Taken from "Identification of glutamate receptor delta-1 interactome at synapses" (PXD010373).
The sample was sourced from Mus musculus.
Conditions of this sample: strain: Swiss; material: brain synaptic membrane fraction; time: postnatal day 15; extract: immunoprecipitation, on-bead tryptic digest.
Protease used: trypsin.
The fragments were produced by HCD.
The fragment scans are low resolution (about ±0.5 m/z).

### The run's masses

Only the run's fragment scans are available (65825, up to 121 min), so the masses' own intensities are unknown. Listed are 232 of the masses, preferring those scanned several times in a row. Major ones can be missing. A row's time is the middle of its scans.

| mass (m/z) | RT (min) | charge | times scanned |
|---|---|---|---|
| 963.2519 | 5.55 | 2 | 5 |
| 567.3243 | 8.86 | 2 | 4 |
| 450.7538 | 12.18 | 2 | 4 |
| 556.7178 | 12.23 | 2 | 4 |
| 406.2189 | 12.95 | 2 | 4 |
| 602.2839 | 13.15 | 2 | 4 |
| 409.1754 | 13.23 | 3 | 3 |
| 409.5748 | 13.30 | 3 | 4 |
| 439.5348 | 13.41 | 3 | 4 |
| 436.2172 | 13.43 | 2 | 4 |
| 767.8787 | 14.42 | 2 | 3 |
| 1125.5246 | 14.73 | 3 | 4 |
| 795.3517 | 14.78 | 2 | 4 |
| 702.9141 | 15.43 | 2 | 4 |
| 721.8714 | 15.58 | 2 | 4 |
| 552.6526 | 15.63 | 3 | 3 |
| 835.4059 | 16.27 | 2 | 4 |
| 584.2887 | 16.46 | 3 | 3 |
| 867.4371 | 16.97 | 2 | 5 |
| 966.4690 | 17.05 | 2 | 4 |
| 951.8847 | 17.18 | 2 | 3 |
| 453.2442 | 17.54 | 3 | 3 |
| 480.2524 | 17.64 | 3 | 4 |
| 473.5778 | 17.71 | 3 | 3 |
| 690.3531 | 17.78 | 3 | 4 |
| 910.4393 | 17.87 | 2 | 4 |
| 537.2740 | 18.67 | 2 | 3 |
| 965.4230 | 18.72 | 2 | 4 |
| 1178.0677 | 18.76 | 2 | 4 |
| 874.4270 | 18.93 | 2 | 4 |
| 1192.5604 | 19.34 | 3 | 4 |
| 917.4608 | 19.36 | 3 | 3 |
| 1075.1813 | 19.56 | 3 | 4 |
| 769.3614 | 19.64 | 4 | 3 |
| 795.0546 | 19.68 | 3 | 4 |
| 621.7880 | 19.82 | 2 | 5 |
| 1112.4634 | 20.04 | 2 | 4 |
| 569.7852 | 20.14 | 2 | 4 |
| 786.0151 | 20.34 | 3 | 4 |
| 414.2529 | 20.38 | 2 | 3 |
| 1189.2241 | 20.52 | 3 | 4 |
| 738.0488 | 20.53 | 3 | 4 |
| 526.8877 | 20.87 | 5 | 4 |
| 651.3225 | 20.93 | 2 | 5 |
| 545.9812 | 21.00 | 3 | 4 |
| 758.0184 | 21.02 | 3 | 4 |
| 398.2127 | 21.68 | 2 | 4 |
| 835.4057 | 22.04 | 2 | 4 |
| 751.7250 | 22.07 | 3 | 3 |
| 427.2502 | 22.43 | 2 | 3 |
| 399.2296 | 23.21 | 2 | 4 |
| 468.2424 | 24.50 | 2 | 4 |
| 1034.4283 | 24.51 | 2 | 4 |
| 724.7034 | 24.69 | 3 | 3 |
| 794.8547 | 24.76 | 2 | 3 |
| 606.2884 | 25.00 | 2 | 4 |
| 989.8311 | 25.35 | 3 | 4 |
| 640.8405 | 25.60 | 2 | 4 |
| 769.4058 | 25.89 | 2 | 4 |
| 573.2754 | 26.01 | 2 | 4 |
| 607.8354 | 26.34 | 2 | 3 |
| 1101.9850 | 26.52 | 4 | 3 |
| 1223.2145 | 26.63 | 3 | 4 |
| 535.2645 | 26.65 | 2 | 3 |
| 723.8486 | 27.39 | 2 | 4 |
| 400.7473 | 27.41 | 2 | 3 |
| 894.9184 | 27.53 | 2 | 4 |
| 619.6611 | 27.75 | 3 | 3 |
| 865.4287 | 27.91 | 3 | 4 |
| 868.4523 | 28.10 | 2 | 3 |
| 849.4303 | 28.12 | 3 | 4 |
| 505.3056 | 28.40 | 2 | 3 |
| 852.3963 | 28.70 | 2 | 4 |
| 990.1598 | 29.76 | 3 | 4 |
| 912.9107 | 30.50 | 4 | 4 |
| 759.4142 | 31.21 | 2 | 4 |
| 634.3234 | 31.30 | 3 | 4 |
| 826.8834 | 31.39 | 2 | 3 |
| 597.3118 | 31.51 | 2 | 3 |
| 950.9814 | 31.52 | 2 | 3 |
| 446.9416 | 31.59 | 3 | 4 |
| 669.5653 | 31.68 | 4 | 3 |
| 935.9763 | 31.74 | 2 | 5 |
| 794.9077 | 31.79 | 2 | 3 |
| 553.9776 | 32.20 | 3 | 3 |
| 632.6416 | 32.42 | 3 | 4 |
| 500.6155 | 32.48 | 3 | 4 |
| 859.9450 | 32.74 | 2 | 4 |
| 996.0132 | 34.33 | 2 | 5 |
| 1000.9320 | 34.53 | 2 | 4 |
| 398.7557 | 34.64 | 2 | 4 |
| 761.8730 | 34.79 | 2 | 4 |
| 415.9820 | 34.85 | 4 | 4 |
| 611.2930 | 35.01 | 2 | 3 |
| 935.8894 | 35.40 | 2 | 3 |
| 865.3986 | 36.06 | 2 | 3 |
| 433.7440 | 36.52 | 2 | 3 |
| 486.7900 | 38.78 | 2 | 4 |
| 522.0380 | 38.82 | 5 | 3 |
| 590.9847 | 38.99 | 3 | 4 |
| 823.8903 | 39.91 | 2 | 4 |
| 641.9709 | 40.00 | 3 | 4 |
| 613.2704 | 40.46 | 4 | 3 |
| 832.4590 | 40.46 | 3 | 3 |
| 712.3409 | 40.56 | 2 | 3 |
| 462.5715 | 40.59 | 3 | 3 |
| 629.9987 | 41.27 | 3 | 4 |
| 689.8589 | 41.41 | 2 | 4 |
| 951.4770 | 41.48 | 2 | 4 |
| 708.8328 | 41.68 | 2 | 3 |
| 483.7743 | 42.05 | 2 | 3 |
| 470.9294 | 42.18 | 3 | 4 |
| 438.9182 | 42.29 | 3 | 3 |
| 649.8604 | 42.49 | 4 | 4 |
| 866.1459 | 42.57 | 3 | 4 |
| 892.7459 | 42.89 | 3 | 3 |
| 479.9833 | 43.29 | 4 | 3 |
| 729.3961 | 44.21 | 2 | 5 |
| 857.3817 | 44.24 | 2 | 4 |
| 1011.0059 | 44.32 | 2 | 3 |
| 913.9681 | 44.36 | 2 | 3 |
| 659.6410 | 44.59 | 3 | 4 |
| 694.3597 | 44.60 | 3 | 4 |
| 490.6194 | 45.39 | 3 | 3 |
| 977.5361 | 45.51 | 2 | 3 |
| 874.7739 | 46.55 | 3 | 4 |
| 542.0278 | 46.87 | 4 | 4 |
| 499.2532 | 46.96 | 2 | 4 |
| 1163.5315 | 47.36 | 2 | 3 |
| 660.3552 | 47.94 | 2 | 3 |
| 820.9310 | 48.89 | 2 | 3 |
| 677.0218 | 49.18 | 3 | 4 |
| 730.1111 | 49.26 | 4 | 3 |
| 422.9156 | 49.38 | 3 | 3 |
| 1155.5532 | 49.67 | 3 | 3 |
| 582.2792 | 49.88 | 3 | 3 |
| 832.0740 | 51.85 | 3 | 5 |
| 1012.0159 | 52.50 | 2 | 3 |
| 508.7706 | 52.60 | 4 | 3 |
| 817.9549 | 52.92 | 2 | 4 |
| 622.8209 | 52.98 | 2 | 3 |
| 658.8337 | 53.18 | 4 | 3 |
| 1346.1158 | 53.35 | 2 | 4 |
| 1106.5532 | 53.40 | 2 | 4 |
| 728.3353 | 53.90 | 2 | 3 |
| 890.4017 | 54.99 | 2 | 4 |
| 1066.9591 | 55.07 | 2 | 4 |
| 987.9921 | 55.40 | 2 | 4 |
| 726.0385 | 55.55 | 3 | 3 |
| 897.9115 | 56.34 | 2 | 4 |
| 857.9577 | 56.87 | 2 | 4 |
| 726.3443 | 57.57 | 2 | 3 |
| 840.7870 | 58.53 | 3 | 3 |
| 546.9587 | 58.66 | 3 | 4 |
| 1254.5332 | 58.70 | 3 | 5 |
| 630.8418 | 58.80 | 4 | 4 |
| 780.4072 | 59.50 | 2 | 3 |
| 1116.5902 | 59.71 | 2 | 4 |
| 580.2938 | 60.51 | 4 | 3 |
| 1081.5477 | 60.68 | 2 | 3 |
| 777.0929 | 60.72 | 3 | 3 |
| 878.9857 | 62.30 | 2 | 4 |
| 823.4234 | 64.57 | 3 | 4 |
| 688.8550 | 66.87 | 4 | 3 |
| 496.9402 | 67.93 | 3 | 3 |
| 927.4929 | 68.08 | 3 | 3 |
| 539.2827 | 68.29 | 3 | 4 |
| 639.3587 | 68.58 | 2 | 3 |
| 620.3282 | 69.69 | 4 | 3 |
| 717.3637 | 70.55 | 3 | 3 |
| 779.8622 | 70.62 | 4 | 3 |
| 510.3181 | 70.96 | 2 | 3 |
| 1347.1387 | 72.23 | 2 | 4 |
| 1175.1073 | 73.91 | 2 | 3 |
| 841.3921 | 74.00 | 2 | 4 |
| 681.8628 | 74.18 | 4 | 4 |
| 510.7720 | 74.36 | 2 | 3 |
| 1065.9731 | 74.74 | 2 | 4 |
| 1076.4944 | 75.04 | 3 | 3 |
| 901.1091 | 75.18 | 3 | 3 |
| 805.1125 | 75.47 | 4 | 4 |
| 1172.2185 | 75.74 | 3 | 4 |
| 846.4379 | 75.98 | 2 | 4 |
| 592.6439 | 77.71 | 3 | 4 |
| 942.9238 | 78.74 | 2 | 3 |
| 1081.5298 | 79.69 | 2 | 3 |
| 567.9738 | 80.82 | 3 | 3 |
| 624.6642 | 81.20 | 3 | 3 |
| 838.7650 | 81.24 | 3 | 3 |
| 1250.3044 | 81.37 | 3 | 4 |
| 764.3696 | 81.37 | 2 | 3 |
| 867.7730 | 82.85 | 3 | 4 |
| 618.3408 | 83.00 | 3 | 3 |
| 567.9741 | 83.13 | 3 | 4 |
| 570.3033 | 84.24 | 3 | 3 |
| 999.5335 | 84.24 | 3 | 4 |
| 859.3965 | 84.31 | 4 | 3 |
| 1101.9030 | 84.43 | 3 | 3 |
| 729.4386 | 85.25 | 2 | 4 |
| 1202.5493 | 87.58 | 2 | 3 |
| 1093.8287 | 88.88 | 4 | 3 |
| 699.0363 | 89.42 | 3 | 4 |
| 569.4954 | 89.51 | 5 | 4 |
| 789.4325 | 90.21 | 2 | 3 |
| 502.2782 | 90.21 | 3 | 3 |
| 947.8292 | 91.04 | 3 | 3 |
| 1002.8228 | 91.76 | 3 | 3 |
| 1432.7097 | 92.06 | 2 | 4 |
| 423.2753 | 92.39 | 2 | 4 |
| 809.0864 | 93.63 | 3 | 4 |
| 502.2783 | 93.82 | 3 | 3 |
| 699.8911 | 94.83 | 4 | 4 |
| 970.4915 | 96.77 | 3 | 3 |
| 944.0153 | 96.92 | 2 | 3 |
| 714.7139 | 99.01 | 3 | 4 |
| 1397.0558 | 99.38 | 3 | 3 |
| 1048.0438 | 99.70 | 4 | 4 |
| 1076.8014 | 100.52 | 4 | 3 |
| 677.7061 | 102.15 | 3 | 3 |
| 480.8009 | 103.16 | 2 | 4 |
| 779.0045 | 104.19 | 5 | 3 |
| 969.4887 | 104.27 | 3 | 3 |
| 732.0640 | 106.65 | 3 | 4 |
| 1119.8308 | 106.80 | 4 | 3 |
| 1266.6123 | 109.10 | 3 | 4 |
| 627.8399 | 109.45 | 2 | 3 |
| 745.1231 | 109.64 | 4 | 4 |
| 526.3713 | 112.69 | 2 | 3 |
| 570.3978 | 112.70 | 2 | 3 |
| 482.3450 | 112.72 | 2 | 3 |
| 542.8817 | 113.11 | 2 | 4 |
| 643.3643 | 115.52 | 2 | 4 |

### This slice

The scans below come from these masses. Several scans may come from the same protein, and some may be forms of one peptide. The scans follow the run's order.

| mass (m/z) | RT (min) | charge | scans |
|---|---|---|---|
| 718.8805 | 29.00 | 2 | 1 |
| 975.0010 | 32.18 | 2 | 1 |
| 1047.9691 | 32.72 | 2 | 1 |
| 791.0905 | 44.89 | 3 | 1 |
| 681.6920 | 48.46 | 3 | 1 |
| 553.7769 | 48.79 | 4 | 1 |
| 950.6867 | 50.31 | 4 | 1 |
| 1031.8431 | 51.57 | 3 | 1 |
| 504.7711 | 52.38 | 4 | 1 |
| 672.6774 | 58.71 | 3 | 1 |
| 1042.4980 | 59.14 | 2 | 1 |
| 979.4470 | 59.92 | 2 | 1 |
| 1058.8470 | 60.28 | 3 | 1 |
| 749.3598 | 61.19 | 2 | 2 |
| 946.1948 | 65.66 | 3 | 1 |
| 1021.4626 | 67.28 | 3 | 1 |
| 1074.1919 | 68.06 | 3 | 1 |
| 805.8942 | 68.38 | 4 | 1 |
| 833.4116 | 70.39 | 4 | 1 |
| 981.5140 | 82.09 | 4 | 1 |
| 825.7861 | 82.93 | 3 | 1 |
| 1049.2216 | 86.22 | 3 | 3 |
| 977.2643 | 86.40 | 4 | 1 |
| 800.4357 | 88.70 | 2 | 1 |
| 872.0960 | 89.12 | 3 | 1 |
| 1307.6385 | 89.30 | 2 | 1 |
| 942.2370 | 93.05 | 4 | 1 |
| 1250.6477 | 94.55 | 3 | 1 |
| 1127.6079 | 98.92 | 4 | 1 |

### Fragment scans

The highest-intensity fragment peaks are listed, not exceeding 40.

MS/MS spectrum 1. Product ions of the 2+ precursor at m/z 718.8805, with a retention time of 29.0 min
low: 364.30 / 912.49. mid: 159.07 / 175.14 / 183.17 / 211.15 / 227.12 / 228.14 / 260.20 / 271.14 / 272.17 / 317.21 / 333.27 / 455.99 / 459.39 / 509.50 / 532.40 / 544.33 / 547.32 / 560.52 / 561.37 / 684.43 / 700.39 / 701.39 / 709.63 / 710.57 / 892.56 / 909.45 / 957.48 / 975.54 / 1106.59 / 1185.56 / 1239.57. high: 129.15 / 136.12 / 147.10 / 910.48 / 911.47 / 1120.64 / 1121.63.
Peptide call: ASGTPLPEHTWLK, 99%
From: Thioredoxin domain-containing protein 11 (Txndc11, Q8K2W3)
Ion assignments: 147.10 is y1 | 260.20 is y2 | 547.32 is y4 | 684.43 is y5 | 910.48 is y7 | 455.99 is y7^2 | 1120.64 is y9 | 317.21 is b4 | 129.15 is y1-H2O | 892.56 is y7-H2O | 709.63 is parent-H2O^2

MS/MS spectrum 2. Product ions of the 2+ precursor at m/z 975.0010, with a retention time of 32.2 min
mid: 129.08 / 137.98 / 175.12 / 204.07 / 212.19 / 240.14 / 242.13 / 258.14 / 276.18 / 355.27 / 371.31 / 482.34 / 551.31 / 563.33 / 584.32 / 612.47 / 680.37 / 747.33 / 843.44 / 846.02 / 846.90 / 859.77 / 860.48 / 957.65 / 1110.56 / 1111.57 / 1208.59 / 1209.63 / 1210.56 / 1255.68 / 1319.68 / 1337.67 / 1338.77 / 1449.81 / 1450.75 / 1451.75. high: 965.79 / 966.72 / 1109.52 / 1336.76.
Peptide call: KELQIQVEHYEFQTR with an M+1 precursor, 99%
From: C-Jun-amino-terminal kinase-interacting protein 3 (Mapk8ip3, Q9ESN9)
Ion assignments: 175.12 is y1 | 276.18 is y2 | 551.31 is y4 | 680.37 is y5 | 843.44 is y6 | 1109.52 is y8 | 1208.59 is y9 | 1336.76 is y10 | 1449.81 is y11 | 846.02 is y13^2 | 258.14 is b2 | 371.31 is b3 | 612.47 is b5 | 1319.68 is y10-NH3 | 240.14 is b2-H2O | 482.34 is b4-NH3 | 584.32 is a5 | 965.79 is parent-H2O^2 | 1110.56 is y8+i | 1209.63 is y9+i | 1337.67 is y10+i | 1450.75 is y11+i

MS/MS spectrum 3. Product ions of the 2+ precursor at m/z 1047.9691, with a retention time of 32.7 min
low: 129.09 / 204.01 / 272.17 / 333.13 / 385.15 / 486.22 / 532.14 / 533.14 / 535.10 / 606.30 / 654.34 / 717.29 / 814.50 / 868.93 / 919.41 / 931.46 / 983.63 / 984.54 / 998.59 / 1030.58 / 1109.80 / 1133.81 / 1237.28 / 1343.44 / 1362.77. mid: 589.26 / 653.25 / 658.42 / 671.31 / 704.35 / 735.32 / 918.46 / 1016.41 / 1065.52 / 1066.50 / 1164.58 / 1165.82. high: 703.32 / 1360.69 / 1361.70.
Peptide call: EASDM(+15.99)GQPVVFSQPGSDEAK, 90%
From: Iron-sulfur cluster transfer protein NUBPL (Nubpl, Q9CWD8)
Ion assignments: 606.30 is y6 | 703.32 is y7 | 918.46 is y9 | 1065.52 is y10 | 1164.58 is y11 | 1360.69 is y13 | 983.63 is y19^2 | 735.32 is b7 | 931.46 is b9 | 1030.58 is b10 | 129.09 is y1-H2O | 385.15 is b4-H2O | 532.14 is b5-H2O | 717.29 is b7-H2O | 589.26 is b6-H2O or y6-NH3 | 704.35 is y7+i | 919.41 is y9+i | 1066.50 is y10+i

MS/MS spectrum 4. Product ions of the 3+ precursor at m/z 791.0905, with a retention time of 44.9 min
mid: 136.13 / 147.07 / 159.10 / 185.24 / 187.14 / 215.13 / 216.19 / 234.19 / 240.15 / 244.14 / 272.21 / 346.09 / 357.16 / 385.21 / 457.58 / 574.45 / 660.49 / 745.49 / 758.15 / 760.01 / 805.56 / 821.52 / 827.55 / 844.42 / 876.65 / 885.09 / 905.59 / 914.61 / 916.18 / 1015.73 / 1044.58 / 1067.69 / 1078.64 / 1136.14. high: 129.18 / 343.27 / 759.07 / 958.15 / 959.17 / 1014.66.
Peptide call: VDQLSGEQEVLKGELEAAKQAK with an M+1 precursor, 90%
From: C-Jun-amino-terminal kinase-interacting protein 3 (Mapk8ip3, Q9ESN9)
Ion assignments: 147.07 is y1 | 346.09 is y3 | 745.49 is y7 | 1044.58 is y10 | 821.52 is y15^2 | 914.61 is y17^2 | 958.15 is y18^2 | 1014.66 is y19^2 | 1078.64 is y20^2 | 1136.14 is y21^2 | 215.13 is b2 | 343.27 is b3 | 129.18 is y1-H2O | 1067.69 is b10-H2O | 187.14 is a2

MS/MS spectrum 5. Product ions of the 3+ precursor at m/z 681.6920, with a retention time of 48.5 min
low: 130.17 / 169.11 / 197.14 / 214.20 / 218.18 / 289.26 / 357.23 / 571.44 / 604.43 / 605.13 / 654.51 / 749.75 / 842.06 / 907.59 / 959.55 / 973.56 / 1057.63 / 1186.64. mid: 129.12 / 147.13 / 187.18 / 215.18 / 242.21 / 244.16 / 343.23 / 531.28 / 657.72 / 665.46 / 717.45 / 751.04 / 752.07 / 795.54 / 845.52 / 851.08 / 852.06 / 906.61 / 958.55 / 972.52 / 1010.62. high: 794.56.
Peptide call: VDQLSGEQEVLKGELEAAK, 99%
From: C-Jun-amino-terminal kinase-interacting protein 3 (Mapk8ip3, Q9ESN9)
Ion assignments: 147.13 is y1 | 218.18 is y2 | 289.26 is y3 | 531.28 is y5 | 717.45 is y7 | 845.52 is y8 | 958.55 is y9 | 1057.63 is y10 | 1186.64 is y11 | 657.72 is y12^2 | 751.04 is y14^2 | 794.56 is y15^2 | 851.08 is y16^2 | 972.52 is y18^2 | 215.18 is b2 | 343.23 is b3 | 129.12 is y1-H2O | 842.06 is y16-H2O^2 | 197.14 is b2-H2O | 187.18 is a2 | 959.55 is y9+i

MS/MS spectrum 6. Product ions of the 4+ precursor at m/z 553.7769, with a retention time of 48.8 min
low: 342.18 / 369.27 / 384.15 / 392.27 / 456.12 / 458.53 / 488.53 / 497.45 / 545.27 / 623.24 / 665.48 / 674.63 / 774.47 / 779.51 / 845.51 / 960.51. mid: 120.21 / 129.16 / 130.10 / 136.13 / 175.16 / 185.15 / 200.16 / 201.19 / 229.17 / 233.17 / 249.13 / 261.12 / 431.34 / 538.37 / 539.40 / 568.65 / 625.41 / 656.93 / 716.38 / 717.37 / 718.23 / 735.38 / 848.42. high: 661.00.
Peptide call: QAEEKFIEFEDALEQEKK with an M+1 precursor, 98%
From: C-Jun-amino-terminal kinase-interacting protein 3 (Mapk8ip3, Q9ESN9)
Ion assignments: 774.47 is y6 | 845.51 is y7 | 960.51 is y8 | 545.27 is y9^2 | 456.12 is y11^3 | 200.16 is b2 | 488.53 is b8^2 | 129.16 is y1-H2O | 716.38 is b6-NH3 | 120.21 is F immonium

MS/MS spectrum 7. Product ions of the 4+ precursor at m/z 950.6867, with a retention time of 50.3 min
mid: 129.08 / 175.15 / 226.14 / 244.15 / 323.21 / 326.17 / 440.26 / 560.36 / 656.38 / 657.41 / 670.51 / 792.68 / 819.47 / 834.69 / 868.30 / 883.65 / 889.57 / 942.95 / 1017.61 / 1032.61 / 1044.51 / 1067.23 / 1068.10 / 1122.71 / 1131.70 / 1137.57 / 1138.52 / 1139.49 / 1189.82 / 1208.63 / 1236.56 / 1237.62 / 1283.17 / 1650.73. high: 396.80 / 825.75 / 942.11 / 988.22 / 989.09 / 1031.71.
Peptide call: RGDVLDYSSSGVSTNEASPLDPITEEDEKSDQSGSK, 90%
From: Kinase D-interacting substrate of 220 kDa (Kidins220, E9Q9B7)
Ion assignments: 988.22 is y18^2 | 1031.71 is y19^2 | 1067.23 is y20^2 | 1131.70 is y21^2 | 656.38 is b6 | 819.47 is b7 | 1137.57 is b11 | 1236.56 is b12 | 834.69 is b16^2 | 1189.82 is b34^3 | 1122.71 is y21-H2O^2 | 889.57 is b8-NH3 | 1650.73 is b16-NH3 | 1208.63 is a12 | 129.08 is a1 or y1-H2O | 1138.52 is b11+i | 1237.62 is b12+i

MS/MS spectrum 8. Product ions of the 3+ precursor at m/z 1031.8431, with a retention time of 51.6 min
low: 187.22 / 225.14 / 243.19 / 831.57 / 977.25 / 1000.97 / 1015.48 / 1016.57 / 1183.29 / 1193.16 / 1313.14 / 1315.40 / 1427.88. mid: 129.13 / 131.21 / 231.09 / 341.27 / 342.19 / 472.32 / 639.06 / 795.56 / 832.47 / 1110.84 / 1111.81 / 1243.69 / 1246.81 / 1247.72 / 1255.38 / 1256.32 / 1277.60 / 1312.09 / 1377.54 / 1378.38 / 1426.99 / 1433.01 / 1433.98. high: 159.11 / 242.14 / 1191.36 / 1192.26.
Peptide call: LQVMIQPSEDIVRPEN(+0.98)GPEQPQAGSSASK, 35% / something else, 65%
From: Sodium- and chloride-dependent GABA transporter 1 (Slc6a1, P31648), if the peptide is right
Ion assignments: 832.47 is y9 | 1243.69 is y13 | 977.25 is y19^2 | 1191.36 is y23^2 | 1255.38 is y24^2 | 1312.09 is y25^2 | 1377.54 is y26^2 | 1426.99 is y27^2 | 242.14 is b2 | 341.27 is b3 | 472.32 is b4 | 129.13 is y1-H2O | 225.14 is b2-NH3

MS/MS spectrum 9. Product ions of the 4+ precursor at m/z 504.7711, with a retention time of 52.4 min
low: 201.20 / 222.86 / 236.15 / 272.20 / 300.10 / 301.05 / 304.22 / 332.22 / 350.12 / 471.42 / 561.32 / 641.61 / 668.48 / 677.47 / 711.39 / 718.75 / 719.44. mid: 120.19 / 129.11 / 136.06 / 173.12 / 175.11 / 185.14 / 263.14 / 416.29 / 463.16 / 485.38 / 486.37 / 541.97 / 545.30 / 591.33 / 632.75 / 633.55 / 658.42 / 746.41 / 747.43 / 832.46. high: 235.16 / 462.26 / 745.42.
Peptide call: RSFQEALHLVTATVGTER with an M+1 precursor, 99%
From: RIKEN cDNA 2900026A02 gene (2900026A02Rik, A0A1D5RLN6)
Ion assignments: 175.11 is y1 | 304.22 is y2 | 462.26 is y4 | 561.32 is y5 | 719.44 is b6 | 832.46 is b7 | 485.38 is b8^2 | 541.97 is b9^2 | 591.33 is b10^2 | 677.47 is b12^2 | 668.48 is b12-H2O^2 | 129.11 is a1 | 120.19 is F immonium | 463.16 is y4+i

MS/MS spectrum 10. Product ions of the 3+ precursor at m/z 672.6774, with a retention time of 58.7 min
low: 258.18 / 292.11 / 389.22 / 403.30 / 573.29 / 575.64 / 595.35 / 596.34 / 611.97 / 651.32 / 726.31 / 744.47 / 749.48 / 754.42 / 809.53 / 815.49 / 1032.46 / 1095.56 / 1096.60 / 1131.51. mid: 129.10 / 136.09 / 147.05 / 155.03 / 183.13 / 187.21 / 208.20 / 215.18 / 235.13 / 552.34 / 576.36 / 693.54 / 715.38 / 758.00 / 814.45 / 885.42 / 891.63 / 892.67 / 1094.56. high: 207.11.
Peptide call: SFGPIEYKGPMSAVYIEK, 99%
From: Thioredoxin domain-containing protein 11 (Txndc11, Q8K2W3)
Ion assignments: 147.05 is y1 | 552.34 is y4 | 651.32 is y5 | 809.53 is y7 | 1094.56 is y10 | 611.97 is y11^2 | 693.54 is y12^2 | 758.00 is y13^2 | 891.63 is y16^2 | 235.13 is b2 | 292.11 is b3 | 129.10 is y1-H2O | 258.18 is y2-H2O | 207.11 is a2 | 389.22 is y3 or b4 | 814.45 is y14^2 or b15^2 | 136.09 is Y immonium | 1095.56 is y10+i

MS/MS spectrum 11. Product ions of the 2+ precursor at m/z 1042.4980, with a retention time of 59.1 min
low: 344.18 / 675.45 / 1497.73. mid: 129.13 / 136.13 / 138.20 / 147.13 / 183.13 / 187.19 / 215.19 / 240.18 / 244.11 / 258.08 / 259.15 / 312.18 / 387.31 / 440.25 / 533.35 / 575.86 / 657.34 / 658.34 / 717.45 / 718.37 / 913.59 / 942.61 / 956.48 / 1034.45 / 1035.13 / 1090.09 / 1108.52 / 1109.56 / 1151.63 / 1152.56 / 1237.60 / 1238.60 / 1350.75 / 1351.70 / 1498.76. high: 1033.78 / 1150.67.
Peptide call: QAEEKFIEFEDALEQEK with an M+1 precursor, 99%
From: C-Jun-amino-terminal kinase-interacting protein 3 (Mapk8ip3, Q9ESN9)
Ion assignments: 147.13 is y1 | 533.35 is y4 | 717.45 is y6 | 1108.52 is y9 | 1237.60 is y10 | 1350.75 is y11 | 1497.73 is y12 | 942.61 is y15^2 | 129.13 is y1-H2O | 258.08 is y2-H2O | 259.15 is y2-NH3 | 387.31 is y3-NH3 | 183.13 is b2-NH3 | 312.18 is b3-NH3 | 440.25 is b4-H2O

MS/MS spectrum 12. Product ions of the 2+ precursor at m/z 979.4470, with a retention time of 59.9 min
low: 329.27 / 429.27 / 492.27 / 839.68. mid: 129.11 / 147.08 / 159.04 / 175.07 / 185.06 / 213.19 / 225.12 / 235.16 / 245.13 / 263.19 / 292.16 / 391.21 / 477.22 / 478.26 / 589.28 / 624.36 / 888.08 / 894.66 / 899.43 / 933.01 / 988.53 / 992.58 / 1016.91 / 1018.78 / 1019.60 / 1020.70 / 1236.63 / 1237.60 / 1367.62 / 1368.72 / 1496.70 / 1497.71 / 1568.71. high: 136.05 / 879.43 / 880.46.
Peptide call: VYQAEMDELPSAFADGSK, 99%
From: Repulsive guidance molecule A (Rgma, Q6PCX7)
Ion assignments: 147.08 is y1 | 477.22 is y5 | 624.36 is y6 | 879.43 is y9 | 992.58 is y10 | 1236.63 is y12 | 1367.62 is y13 | 1496.70 is y14 | 263.19 is b2 | 391.21 is b3 | 129.11 is y1-H2O | 245.13 is b2-H2O | 235.16 is a2 | 136.05 is Y immonium | 880.46 is y9+i | 1497.71 is y14+i

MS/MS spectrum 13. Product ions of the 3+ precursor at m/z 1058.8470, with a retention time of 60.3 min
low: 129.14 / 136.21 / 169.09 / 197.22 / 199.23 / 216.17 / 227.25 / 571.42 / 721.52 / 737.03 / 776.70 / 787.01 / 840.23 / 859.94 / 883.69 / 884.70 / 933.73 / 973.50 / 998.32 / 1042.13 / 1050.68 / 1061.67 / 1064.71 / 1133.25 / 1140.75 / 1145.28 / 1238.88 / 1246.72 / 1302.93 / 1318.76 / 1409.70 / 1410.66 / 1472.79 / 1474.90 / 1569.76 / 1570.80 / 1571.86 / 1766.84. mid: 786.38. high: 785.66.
Peptide call: LLSQEEGEYFNVPVPPEGSEGNEELRQK, 90%
From: Protein kinase C beta type (Prkcb, P68404)
Ion assignments: 216.17 is y3^2 | 973.50 is y8 | 1246.72 is y11 | 1472.79 is y13 | 737.03 is y13^2 | 1569.76 is y14 | 785.66 is y14^2 | 883.69 is y16^2 | 1145.28 is y20^2 | 1302.93 is y23^2 | 1474.90 is y26^2 | 227.25 is b2 | 571.42 is b5 | 1409.70 is b12 | 129.14 is y1-H2O | 199.23 is a2 | 136.21 is Y immonium | 1410.66 is b12+i | 1570.80 is y14+i

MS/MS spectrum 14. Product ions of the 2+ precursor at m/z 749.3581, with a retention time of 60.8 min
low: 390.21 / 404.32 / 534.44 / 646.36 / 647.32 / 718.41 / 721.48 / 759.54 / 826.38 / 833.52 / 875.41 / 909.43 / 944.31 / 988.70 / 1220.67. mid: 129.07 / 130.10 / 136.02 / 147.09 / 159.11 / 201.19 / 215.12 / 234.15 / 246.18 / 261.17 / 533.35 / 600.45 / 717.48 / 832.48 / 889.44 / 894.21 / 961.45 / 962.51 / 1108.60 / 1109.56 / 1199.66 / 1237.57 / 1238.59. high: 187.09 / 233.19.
Peptide call: FIEFEDALEQEK, 99%
From: C-Jun-amino-terminal kinase-interacting protein 3 (Mapk8ip3, Q9ESN9)
Ion assignments: 147.09 is y1 | 404.32 is y3 | 533.35 is y4 | 646.36 is y5 | 717.48 is y6 | 832.48 is y7 | 961.45 is y8 | 1108.60 is y9 | 1237.57 is y10 | 261.17 is b2 | 390.21 is b3 | 129.07 is y1-H2O | 1220.67 is y10-NH3 | 233.19 is a2

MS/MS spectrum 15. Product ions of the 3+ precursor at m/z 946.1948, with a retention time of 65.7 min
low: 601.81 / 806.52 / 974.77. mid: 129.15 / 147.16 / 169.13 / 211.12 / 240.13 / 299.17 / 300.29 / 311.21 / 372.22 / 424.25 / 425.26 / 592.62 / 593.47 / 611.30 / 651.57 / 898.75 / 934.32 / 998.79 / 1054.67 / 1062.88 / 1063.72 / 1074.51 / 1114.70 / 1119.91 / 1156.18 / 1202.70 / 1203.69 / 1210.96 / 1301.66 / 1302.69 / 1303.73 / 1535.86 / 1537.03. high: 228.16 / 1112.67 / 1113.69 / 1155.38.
Peptide call: VQAQPHVAAATQVPAAALPSALTSALPQK, 90%
From: Myocardin-related transcription factor B (Mrtfb, P59759)
Ion assignments: 147.16 is y1 | 372.22 is y3 | 1112.67 is y11 | 1535.86 is y16 | 228.16 is b2 | 299.17 is b3 | 1074.51 is b11 | 1202.70 is b12 | 601.81 is b12^2 | 1301.66 is b13 | 651.57 is b13^2 | 806.52 is b17^2 | 211.12 is b2-NH3 | 129.15 is y1-H2O or y2-H2O^2 | 1113.69 is y11+i | 1203.69 is b12+i | 1302.69 is b13+i | 1537.03 is y16+i

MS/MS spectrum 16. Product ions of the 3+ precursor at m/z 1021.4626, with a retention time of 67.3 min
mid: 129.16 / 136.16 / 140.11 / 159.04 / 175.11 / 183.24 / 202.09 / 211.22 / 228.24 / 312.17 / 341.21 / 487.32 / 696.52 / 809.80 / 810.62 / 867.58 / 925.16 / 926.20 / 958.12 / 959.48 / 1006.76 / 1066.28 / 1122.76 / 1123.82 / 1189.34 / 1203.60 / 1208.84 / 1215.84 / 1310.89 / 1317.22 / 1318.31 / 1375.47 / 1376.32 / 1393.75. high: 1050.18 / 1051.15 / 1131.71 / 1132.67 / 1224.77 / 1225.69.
Peptide call: NSLDGQWYSYDDSTVEALREDEVNTR, 90%
From: Ubiquitin carboxyl-terminal hydrolase 43 (Usp43, Q8BUM9)
Ion assignments: 175.11 is y1 | 809.80 is y14^2 | 867.58 is y15^2 | 925.16 is y16^2 | 1006.76 is y17^2 | 1050.18 is y18^2 | 1224.77 is y20^2 | 1317.22 is y22^2 | 202.09 is b2 | 487.32 is b5 | 1122.76 is y19-H2O^2 | 1215.84 is y20-H2O^2 | 1131.71 is y9 or y19^2 | 136.16 is Y immonium | 159.04 is W immonium

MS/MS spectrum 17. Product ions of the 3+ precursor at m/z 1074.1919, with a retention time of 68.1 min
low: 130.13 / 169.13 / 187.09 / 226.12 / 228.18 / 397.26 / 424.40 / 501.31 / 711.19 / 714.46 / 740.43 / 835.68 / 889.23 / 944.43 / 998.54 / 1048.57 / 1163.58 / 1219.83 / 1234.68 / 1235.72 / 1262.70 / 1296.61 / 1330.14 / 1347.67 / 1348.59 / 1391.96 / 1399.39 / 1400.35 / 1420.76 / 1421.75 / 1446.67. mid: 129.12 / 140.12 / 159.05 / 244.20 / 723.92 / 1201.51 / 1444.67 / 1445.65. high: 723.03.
Peptide call: KVPVPEGLDLDAWINEPPSDSESEDEKPK, 90%
From: AP-3 complex subunit delta-1 (Ap3d1, O54774)
Ion assignments: 244.20 is y2 | 501.31 is y4 | 1347.67 is y12 | 1444.67 is y13 | 723.03 is y13^2 | 1201.51 is y21^2 | 1399.39 is y25^2 | 998.54 is y27^3 | 228.18 is b2 | 424.40 is b4 | 1234.68 is b12 | 1420.76 is b13 | 711.19 is b13^2 | 889.23 is b16^2 | 129.12 is y1-H2O | 226.12 is y2-H2O | 944.43 is y8-NH3 | 1048.57 is y9 or b10 | 1163.58 is y10 or b11 | 159.05 is W immonium | 1235.72 is b12+i | 1348.59 is y12+i | 1421.75 is b13+i | 1445.65 is y13+i

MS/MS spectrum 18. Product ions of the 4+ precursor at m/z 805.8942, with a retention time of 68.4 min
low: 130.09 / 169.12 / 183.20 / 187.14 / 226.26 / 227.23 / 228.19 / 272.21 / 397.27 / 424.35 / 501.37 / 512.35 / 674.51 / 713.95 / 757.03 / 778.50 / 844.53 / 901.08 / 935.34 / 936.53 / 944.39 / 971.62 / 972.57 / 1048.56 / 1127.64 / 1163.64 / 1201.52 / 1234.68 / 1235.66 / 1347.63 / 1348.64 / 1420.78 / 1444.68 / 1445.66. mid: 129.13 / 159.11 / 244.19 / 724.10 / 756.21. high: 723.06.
The same neutral mass as scan 17, at another charge and at about the same time. Shared peaks include that scan's b12, b13, y2, y4, y12, y13, y13^2 and y21^2.
Peptide call: KVPVPEGLDLDAWINEPPSDSESEDEKPK, 90%
From: AP-3 complex subunit delta-1 (Ap3d1, O54774)
Ion assignments: 244.19 is y2 | 501.37 is y4 | 1347.63 is y12 | 674.51 is y12^2 | 1444.68 is y13 | 723.06 is y13^2 | 844.53 is y15^2 | 1201.52 is y21^2 | 228.19 is b2 | 424.35 is b4 | 1163.64 is b11 | 1234.68 is b12 | 1420.78 is b13 | 129.13 is y1-H2O | 226.26 is y2-H2O | 944.39 is y8-NH3 | 778.50 is y14-H2O^2 | 901.08 is y16^2 or y24^3 | 159.11 is W immonium | 1235.66 is b12+i | 1348.64 is y12+i | 1445.66 is y13+i

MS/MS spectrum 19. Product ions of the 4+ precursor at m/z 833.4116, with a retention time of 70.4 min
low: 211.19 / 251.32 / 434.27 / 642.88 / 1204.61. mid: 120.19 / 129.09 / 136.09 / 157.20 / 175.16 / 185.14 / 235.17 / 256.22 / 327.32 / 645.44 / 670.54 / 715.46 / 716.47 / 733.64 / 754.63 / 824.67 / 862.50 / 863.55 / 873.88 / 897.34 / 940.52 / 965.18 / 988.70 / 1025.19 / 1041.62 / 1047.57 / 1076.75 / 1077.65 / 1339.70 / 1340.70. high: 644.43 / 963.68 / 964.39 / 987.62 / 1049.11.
Peptide call: VYAADPYHHTLAPAPTYGVGAMNAFAPLTDAK, 90%
From: RNA binding protein fox-1 homolog 1 (Rbfox1, Q9JJ43)
Ion assignments: 434.27 is y4 | 644.43 is y6 | 715.46 is y7 | 862.50 is y8 | 1047.57 is y10 | 1339.70 is b12 | 670.54 is b12^2 | 754.63 is b14^2 | 963.68 is b18^2 | 642.88 is b18^3 | 1041.62 is b20^2 | 129.09 is y1-H2O | 987.62 is y20-H2O^2 | 235.17 is a2 | 120.19 is F immonium | 136.09 is Y immonium | 645.44 is y6+i | 716.47 is y7+i | 1340.70 is b12+i

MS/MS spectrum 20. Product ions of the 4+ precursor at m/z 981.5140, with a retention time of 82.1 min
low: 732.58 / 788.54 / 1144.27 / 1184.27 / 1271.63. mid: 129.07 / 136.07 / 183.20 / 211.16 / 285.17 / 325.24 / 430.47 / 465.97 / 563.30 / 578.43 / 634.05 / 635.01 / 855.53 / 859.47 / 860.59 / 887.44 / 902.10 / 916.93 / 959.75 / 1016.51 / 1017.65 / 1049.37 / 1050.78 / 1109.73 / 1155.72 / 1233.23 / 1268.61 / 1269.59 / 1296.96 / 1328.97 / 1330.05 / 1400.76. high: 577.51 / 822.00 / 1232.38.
Peptide call: RYQDAPGVEHIPVVQIDLSVPLKVPGMPM(+15.99)SDQYVK with an M+1 precursor, 45% / RYQDAPGVEHIPVVQIDLSVPLKVPGM(+15.99)PMSDQYVK with an M+1 precursor, 40% / something else, 15%
These differ only in where the modification sits.
From: AP-3 complex subunit delta-1 (Ap3d1, O54774)
Ion assignments (best match): 1268.61 is y11 | 1328.97 is y24^2 | 563.30 is b4 | 788.54 is b7 | 887.44 is b8 | 1016.51 is b9 | 577.51 is b10^2 | 634.05 is b11^2 | 902.10 is b16^2 | 959.75 is b17^2 | 1050.78 is b19-H2O^2 | 859.47 is a8 | 129.07 is a1 or y1-H2O | 136.07 is Y immonium | 1017.65 is b9+i | 1269.59 is y11+i

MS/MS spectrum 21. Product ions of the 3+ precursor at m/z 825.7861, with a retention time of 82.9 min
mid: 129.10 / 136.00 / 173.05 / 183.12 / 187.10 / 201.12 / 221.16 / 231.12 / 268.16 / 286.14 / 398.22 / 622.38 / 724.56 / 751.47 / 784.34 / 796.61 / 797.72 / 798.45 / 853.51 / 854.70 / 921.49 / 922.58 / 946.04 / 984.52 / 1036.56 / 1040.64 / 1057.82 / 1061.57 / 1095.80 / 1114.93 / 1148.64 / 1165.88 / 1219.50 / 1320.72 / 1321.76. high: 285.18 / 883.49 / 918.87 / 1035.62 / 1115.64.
Peptide call: FHLADSLVTGITALNGIEGVYRK with an M+1 precursor, 99%
From: Anaphase-promoting complex subunit 5 (Anapc5, Q8BTZ4)
Ion assignments: 622.38 is y5 | 751.47 is y6 | 921.49 is y8 | 1035.62 is y9 | 1148.64 is y10 | 1320.72 is y12 | 796.61 is y15^2 | 946.04 is y18^2 | 1095.80 is y21^2 | 285.18 is b2 | 398.22 is b3 | 784.34 is b7 | 883.49 is b8 | 984.52 is b9 | 129.10 is y1-H2O | 268.16 is b2-NH3 | 853.51 is b17-H2O^2 | 136.00 is Y immonium | 1321.76 is y12+i

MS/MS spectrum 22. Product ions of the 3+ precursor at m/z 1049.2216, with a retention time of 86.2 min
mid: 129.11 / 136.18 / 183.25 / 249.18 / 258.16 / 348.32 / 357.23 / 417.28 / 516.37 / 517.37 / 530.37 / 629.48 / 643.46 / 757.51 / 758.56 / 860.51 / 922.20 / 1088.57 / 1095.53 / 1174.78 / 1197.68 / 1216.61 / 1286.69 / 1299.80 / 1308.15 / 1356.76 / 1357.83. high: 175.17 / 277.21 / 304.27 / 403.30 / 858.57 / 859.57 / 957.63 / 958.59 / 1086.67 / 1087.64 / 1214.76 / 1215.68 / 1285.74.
Peptide call: LYASILQQKEQAADTEAAQEVTQLLVER, 99%
From: AP-3 complex subunit delta-1 (Ap3d1, O54774)
Ion assignments: 175.17 is y1 | 304.27 is y2 | 403.30 is y3 | 516.37 is y4 | 629.48 is y5 | 757.51 is y6 | 858.57 is y7 | 957.63 is y8 | 1086.67 is y9 | 1214.76 is y10 | 1285.74 is y11 | 1356.76 is y12 | 1299.80 is y23^2 | 277.21 is b2 | 348.32 is b3 | 1174.78 is b10 | 1095.53 is b20^2 | 1197.68 is y10-NH3 | 417.28 is b4-H2O | 530.37 is b5-H2O | 922.20 is b17-H2O^2 | 249.18 is a2 | 643.46 is b6-H2O or y11^2 | 136.18 is Y immonium | 859.57 is y7+i | 958.59 is y8+i | 1087.64 is y9+i | 1215.68 is y10+i | 1286.69 is y11+i

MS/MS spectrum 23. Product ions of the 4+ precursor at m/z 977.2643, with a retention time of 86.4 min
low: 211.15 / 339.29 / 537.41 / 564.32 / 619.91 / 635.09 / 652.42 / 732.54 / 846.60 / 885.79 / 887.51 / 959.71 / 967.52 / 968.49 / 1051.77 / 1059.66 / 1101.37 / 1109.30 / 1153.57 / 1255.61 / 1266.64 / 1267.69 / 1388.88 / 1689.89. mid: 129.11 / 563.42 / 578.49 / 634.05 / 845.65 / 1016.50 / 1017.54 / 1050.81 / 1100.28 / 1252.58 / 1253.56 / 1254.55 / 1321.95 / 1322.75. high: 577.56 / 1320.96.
Peptide call: RYQDAPGVEHIPVVQIDLSVPLKVPGMPMSDQYVK, 90%
From: AP-3 complex subunit delta-1 (Ap3d1, O54774)
Ion assignments: 537.41 is y4 | 652.42 is y5 | 967.52 is y8 | 1252.58 is y11 | 1320.96 is y24^2 | 563.42 is b4 | 887.51 is b8 | 1016.50 is b9 | 1153.57 is b10 | 577.56 is b10^2 | 1266.64 is b11 | 634.05 is b11^2 | 959.71 is b17^2 | 1059.66 is b19^2 | 885.79 is b24^3 | 129.11 is a1 or y1-H2O | 845.65 is b15^2 or y15^2 | 1050.81 is b19-H2O^2 or b29-H2O^3 | 1100.28 is b20-H2O^2 or y20-H2O^2 | 1109.30 is y20^2 or b20^2 | 1689.89 is y15 or b15 | 564.32 is b4+i | 1017.54 is b9+i | 1253.56 is y11+i | 1267.69 is b11+i

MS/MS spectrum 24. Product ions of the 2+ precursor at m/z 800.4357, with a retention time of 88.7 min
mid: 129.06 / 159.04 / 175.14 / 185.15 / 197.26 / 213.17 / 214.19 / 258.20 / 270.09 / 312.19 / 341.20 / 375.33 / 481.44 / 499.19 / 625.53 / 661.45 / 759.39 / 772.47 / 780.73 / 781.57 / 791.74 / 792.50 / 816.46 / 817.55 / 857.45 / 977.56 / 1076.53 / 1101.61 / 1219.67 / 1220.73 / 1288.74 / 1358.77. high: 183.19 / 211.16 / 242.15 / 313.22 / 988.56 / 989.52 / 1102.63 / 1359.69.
Peptide call: QLAWIGDGVWVSIR, 99%
From: C-Jun-amino-terminal kinase-interacting protein 3 (Mapk8ip3, Q9ESN9)
Ion assignments: 175.14 is y1 | 375.33 is y3 | 759.39 is y6 | 816.46 is y7 | 988.56 is y9 | 1101.61 is y10 | 1358.77 is y12 | 242.15 is b2 | 313.22 is b3 | 499.19 is b4 | 214.19 is a2 | 791.74 is parent-H2O^2 | 159.04 is W immonium | 817.55 is y7+i

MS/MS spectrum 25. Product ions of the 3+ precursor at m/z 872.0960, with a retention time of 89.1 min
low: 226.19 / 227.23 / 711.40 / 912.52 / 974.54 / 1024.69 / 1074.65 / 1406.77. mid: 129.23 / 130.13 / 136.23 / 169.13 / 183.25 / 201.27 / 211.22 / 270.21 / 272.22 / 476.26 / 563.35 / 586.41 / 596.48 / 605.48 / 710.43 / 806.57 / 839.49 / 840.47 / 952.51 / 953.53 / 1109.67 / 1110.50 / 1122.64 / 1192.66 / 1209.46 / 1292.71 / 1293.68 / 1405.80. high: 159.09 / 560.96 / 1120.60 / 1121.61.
Peptide call: GMASFTGSEQNVLTAPAIEFSSLEK, 90%
From: Thioredoxin domain-containing protein 11 (Txndc11, Q8K2W3)
Ion assignments: 476.26 is y4 | 563.35 is y5 | 710.43 is y6 | 839.49 is y7 | 952.51 is y8 | 1120.60 is y10 | 560.96 is y10^2 | 1292.71 is y12 | 1405.80 is y13 | 1209.46 is b12 | 605.48 is b12^2 | 129.23 is y1-H2O | 130.13 is y1-NH3 | 596.48 is y11^2 or b12-H2O^2 | 840.47 is y7+i | 1121.61 is y10+i | 1406.77 is y13+i

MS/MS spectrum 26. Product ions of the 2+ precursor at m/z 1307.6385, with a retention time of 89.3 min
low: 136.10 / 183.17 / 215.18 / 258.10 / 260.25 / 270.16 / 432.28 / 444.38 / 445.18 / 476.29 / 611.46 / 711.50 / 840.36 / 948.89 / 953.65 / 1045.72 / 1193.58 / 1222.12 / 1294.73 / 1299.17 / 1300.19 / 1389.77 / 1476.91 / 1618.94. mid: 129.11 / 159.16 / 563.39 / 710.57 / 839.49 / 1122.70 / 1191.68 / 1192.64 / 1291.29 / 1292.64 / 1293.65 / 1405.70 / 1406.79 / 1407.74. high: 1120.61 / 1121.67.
Same neutral mass as scan 25, at another charge and at about the same time. The peaks in common include scan 25's y4, y5, y6, y7, y10, y12 and y13.
Peptide call: GMASFTGSEQNVLTAPAIEFSSLEK, 90%
From: Thioredoxin domain-containing protein 11 (Txndc11, Q8K2W3)
Ion assignments: 476.29 is y4 | 563.39 is y5 | 710.57 is y6 | 839.49 is y7 | 1120.61 is y10 | 1191.68 is y11 | 1292.64 is y12 | 1405.70 is y13 | 1618.94 is y15 | 260.25 is b3 | 129.11 is y1-H2O | 258.10 is y2-H2O | 1121.67 is y10+i | 1192.64 is y11+i | 1406.79 is y13+i

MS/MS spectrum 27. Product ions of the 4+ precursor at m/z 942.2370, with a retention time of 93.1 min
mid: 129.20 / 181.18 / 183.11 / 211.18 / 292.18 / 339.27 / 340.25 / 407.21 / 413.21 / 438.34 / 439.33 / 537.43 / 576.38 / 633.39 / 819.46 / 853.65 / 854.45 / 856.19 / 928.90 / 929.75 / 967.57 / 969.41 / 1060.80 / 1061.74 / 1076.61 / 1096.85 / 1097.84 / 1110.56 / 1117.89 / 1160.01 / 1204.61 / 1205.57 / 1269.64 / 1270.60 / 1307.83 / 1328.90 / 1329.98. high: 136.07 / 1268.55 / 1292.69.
Peptide call: YQDAPGVEHIPVVQIDLSVPLKVPGM(+15.99)PMSDQYVK, 80% / YQDAPGVEHIPVVQIDLSVPLKVPGMPM(+15.99)SDQYVK, 10%
These differ only in where the modification sits.
From: AP-3 complex subunit delta-1 (Ap3d1, O54774)
Ion assignments (best match): 537.43 is y4 | 967.57 is y8 | 1268.55 is y11 | 853.65 is y15^2 | 1060.80 is y19^2 | 1328.90 is y24^2 | 292.18 is b2 | 407.21 is b3 | 1110.56 is b10 | 129.20 is y1-H2O | 969.41 is a9 | 136.07 is Y immonium | 1269.64 is y11+i

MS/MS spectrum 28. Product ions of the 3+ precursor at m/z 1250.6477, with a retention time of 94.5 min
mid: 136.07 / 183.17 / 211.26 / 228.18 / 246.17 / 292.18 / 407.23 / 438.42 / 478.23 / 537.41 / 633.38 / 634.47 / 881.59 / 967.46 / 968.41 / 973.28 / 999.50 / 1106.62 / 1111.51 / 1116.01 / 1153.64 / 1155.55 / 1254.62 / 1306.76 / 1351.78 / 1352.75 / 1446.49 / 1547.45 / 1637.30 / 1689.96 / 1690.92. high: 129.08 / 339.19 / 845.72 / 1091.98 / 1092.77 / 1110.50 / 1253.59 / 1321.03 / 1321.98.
Against scan 23, this peptide measures about 156.11 Da lighter. The peaks in common include that scan's y4, y8 and y24^2. Moved by the same mass, divided by the ion's charge: scan 23's b4 to 407.23 (b3 here), b11 to 1110.50 (b10 here), b17^2 to 881.59 (b16^2 here).
Peptide call: YQDAPGVEHIPVVQIDLSVPLKVPGMPMSDQYVK, 90%
From: AP-3 complex subunit delta-1 (Ap3d1, O54774)
Ion assignments: 246.17 is y2 | 537.41 is y4 | 967.46 is y8 | 1155.55 is y10 | 1351.78 is y12 | 1689.96 is y15 | 845.72 is y15^2 | 1321.03 is y24^2 | 1637.30 is y30^2 | 1091.98 is y30^3 | 1153.64 is y32^3 | 292.18 is b2 | 407.23 is b3 | 478.23 is b4 | 1110.50 is b10 | 1306.76 is b12 | 881.59 is b16^2 | 129.08 is y1-H2O | 228.18 is y2-H2O | 136.07 is Y immonium | 968.41 is y8+i | 1111.51 is b10+i | 1352.75 is y12+i | 1690.92 is y15+i

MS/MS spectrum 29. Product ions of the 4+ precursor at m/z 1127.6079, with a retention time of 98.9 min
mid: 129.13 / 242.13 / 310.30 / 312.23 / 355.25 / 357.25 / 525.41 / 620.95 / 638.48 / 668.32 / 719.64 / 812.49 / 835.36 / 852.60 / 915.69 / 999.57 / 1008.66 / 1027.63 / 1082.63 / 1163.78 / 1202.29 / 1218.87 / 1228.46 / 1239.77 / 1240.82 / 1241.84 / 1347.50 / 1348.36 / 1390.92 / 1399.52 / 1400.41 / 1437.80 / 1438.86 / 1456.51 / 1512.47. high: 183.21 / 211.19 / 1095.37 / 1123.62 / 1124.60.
Peptide call: LLQQQQLFLQLQILSQQQQQQQQQHYN(+0.98)YQTILPAPIK with an M+2 precursor, 15% / LLQQQQLFLQLQILSQQQ(+0.98)QQQQQQHYNYQTILPAPIK with an M+2 precursor, 10% / LLQQQQLFLQLQILSQQQQQQQQQHYNYQTILPAPIK with an M+3 precursor, 5% / LLQQQQLFLQLQILSQQQQ(+0.98)QQQQQHYNYQTILPAPIK with an M+2 precursor, 5% / something else, 65%
Either deamidation, or the instrument picked a heavier isotope.
From: Myocardin-related transcription factor B (Mrtfb, P59759), if the peptide is right
Ion assignments (best match): 357.25 is y3 | 525.41 is y5 | 638.48 is y6 | 852.60 is y8 | 1228.46 is y20^2 | 1399.52 is y23^2 | 1456.51 is y24^2 | 355.25 is b3 | 999.57 is b8 | 1240.82 is b10 | 129.13 is y1-H2O | 1390.92 is y23-H2O^2 | 620.95 is b10^2 or y11-H2O^2 | 1241.84 is b10+i

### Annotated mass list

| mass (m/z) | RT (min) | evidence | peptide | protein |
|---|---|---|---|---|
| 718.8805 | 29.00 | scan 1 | ASGTPLPEHTWLK | Txndc11 |
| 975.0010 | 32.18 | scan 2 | KELQIQVEHYEFQTR with an M+1 precursor | Mapk8ip3 |
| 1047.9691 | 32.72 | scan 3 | EASDM(+15.99)GQPVVFSQPGSDEAK | Nubpl |
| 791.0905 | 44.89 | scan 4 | VDQLSGEQEVLKGELEAAKQAK with an M+1 precursor | Mapk8ip3 |
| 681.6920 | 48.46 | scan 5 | VDQLSGEQEVLKGELEAAK | Mapk8ip3 |
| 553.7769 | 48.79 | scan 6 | QAEEKFIEFEDALEQEKK with an M+1 precursor | Mapk8ip3 |
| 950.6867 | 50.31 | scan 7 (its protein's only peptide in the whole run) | RGDVLDYSSSGVSTNEASPLDPITEEDEKSDQSGSK | Kidins220 (rests on one peptide) |
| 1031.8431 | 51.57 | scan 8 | LQVMIQPSEDIVRPEN(+0.98)GPEQPQAGSSASK (only a guess) | Slc6a1, if the peptide is right |
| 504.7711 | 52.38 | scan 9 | RSFQEALHLVTATVGTER with an M+1 precursor | RIKEN cDNA 2900026A02 gene (A0A1D5RLN6) |
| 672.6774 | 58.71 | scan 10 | SFGPIEYKGPMSAVYIEK | Txndc11 |
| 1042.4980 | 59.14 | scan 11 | QAEEKFIEFEDALEQEK with an M+1 precursor | Mapk8ip3 |
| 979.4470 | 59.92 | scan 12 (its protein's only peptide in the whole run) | VYQAEMDELPSAFADGSK | Rgma (rests on one peptide) |
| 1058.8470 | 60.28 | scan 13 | LLSQEEGEYFNVPVPPEGSEGNEELRQK | Prkcb |
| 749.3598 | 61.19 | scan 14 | FIEFEDALEQEK | Mapk8ip3 |
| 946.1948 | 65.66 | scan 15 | VQAQPHVAAATQVPAAALPSALTSALPQK | Mrtfb |
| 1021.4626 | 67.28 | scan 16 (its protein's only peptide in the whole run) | NSLDGQWYSYDDSTVEALREDEVNTR | Usp43 (rests on one peptide) |
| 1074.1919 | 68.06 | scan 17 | KVPVPEGLDLDAWINEPPSDSESEDEKPK | Ap3d1 |
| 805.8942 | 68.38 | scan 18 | KVPVPEGLDLDAWINEPPSDSESEDEKPK | Ap3d1 |
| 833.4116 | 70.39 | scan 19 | VYAADPYHHTLAPAPTYGVGAMNAFAPLTDAK | Rbfox1 |
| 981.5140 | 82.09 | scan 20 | RYQDAPGVEHIPVVQIDLSVPLKVPGMPM(+15.99)SDQYVK with an M+1 precursor (site uncertain) | Ap3d1 |
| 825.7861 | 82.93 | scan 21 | FHLADSLVTGITALNGIEGVYRK with an M+1 precursor | Anapc5 |
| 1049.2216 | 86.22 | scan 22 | LYASILQQKEQAADTEAAQEVTQLLVER | Ap3d1 |
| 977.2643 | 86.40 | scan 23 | RYQDAPGVEHIPVVQIDLSVPLKVPGMPMSDQYVK | Ap3d1 |
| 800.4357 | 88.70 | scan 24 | QLAWIGDGVWVSIR | Mapk8ip3 |
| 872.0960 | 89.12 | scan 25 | GMASFTGSEQNVLTAPAIEFSSLEK | Txndc11 |
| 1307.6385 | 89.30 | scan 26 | GMASFTGSEQNVLTAPAIEFSSLEK | Txndc11 |
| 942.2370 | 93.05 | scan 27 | YQDAPGVEHIPVVQIDLSVPLKVPGM(+15.99)PMSDQYVK (site uncertain) | Ap3d1 |
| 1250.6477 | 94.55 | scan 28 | YQDAPGVEHIPVVQIDLSVPLKVPGMPMSDQYVK | Ap3d1 |
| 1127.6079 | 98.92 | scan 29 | LLQQQQLFLQLQILSQQQQQQQQQHYN(+0.98)YQTILPAPIK with an M+2 precursor (only a guess) | Mrtfb, if the peptide is right |

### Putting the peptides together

- Scans 1, 10, 25 and 26: 3 peptides of Thioredoxin domain-containing protein 11 (Txndc11, Q8K2W3). These scans cover residues 186-203, 511-535 and 873-885 of its 948 residues.
- Scans 2, 4, 5, 6, 11, 14 and 24: 7 peptides of C-Jun-amino-terminal kinase-interacting protein 3 (Mapk8ip3, Q9ESN9). These scans cover residues 103-134, 449-470 and 1094-1107 of its 1337 residues.
- Scans 17, 18, 20, 22, 23, 27 and 28: 4 peptides of AP-3 complex subunit delta-1 (Ap3d1, O54774). These scans cover residues 529-556, 614-642 and 692-726 of its 1199 residues.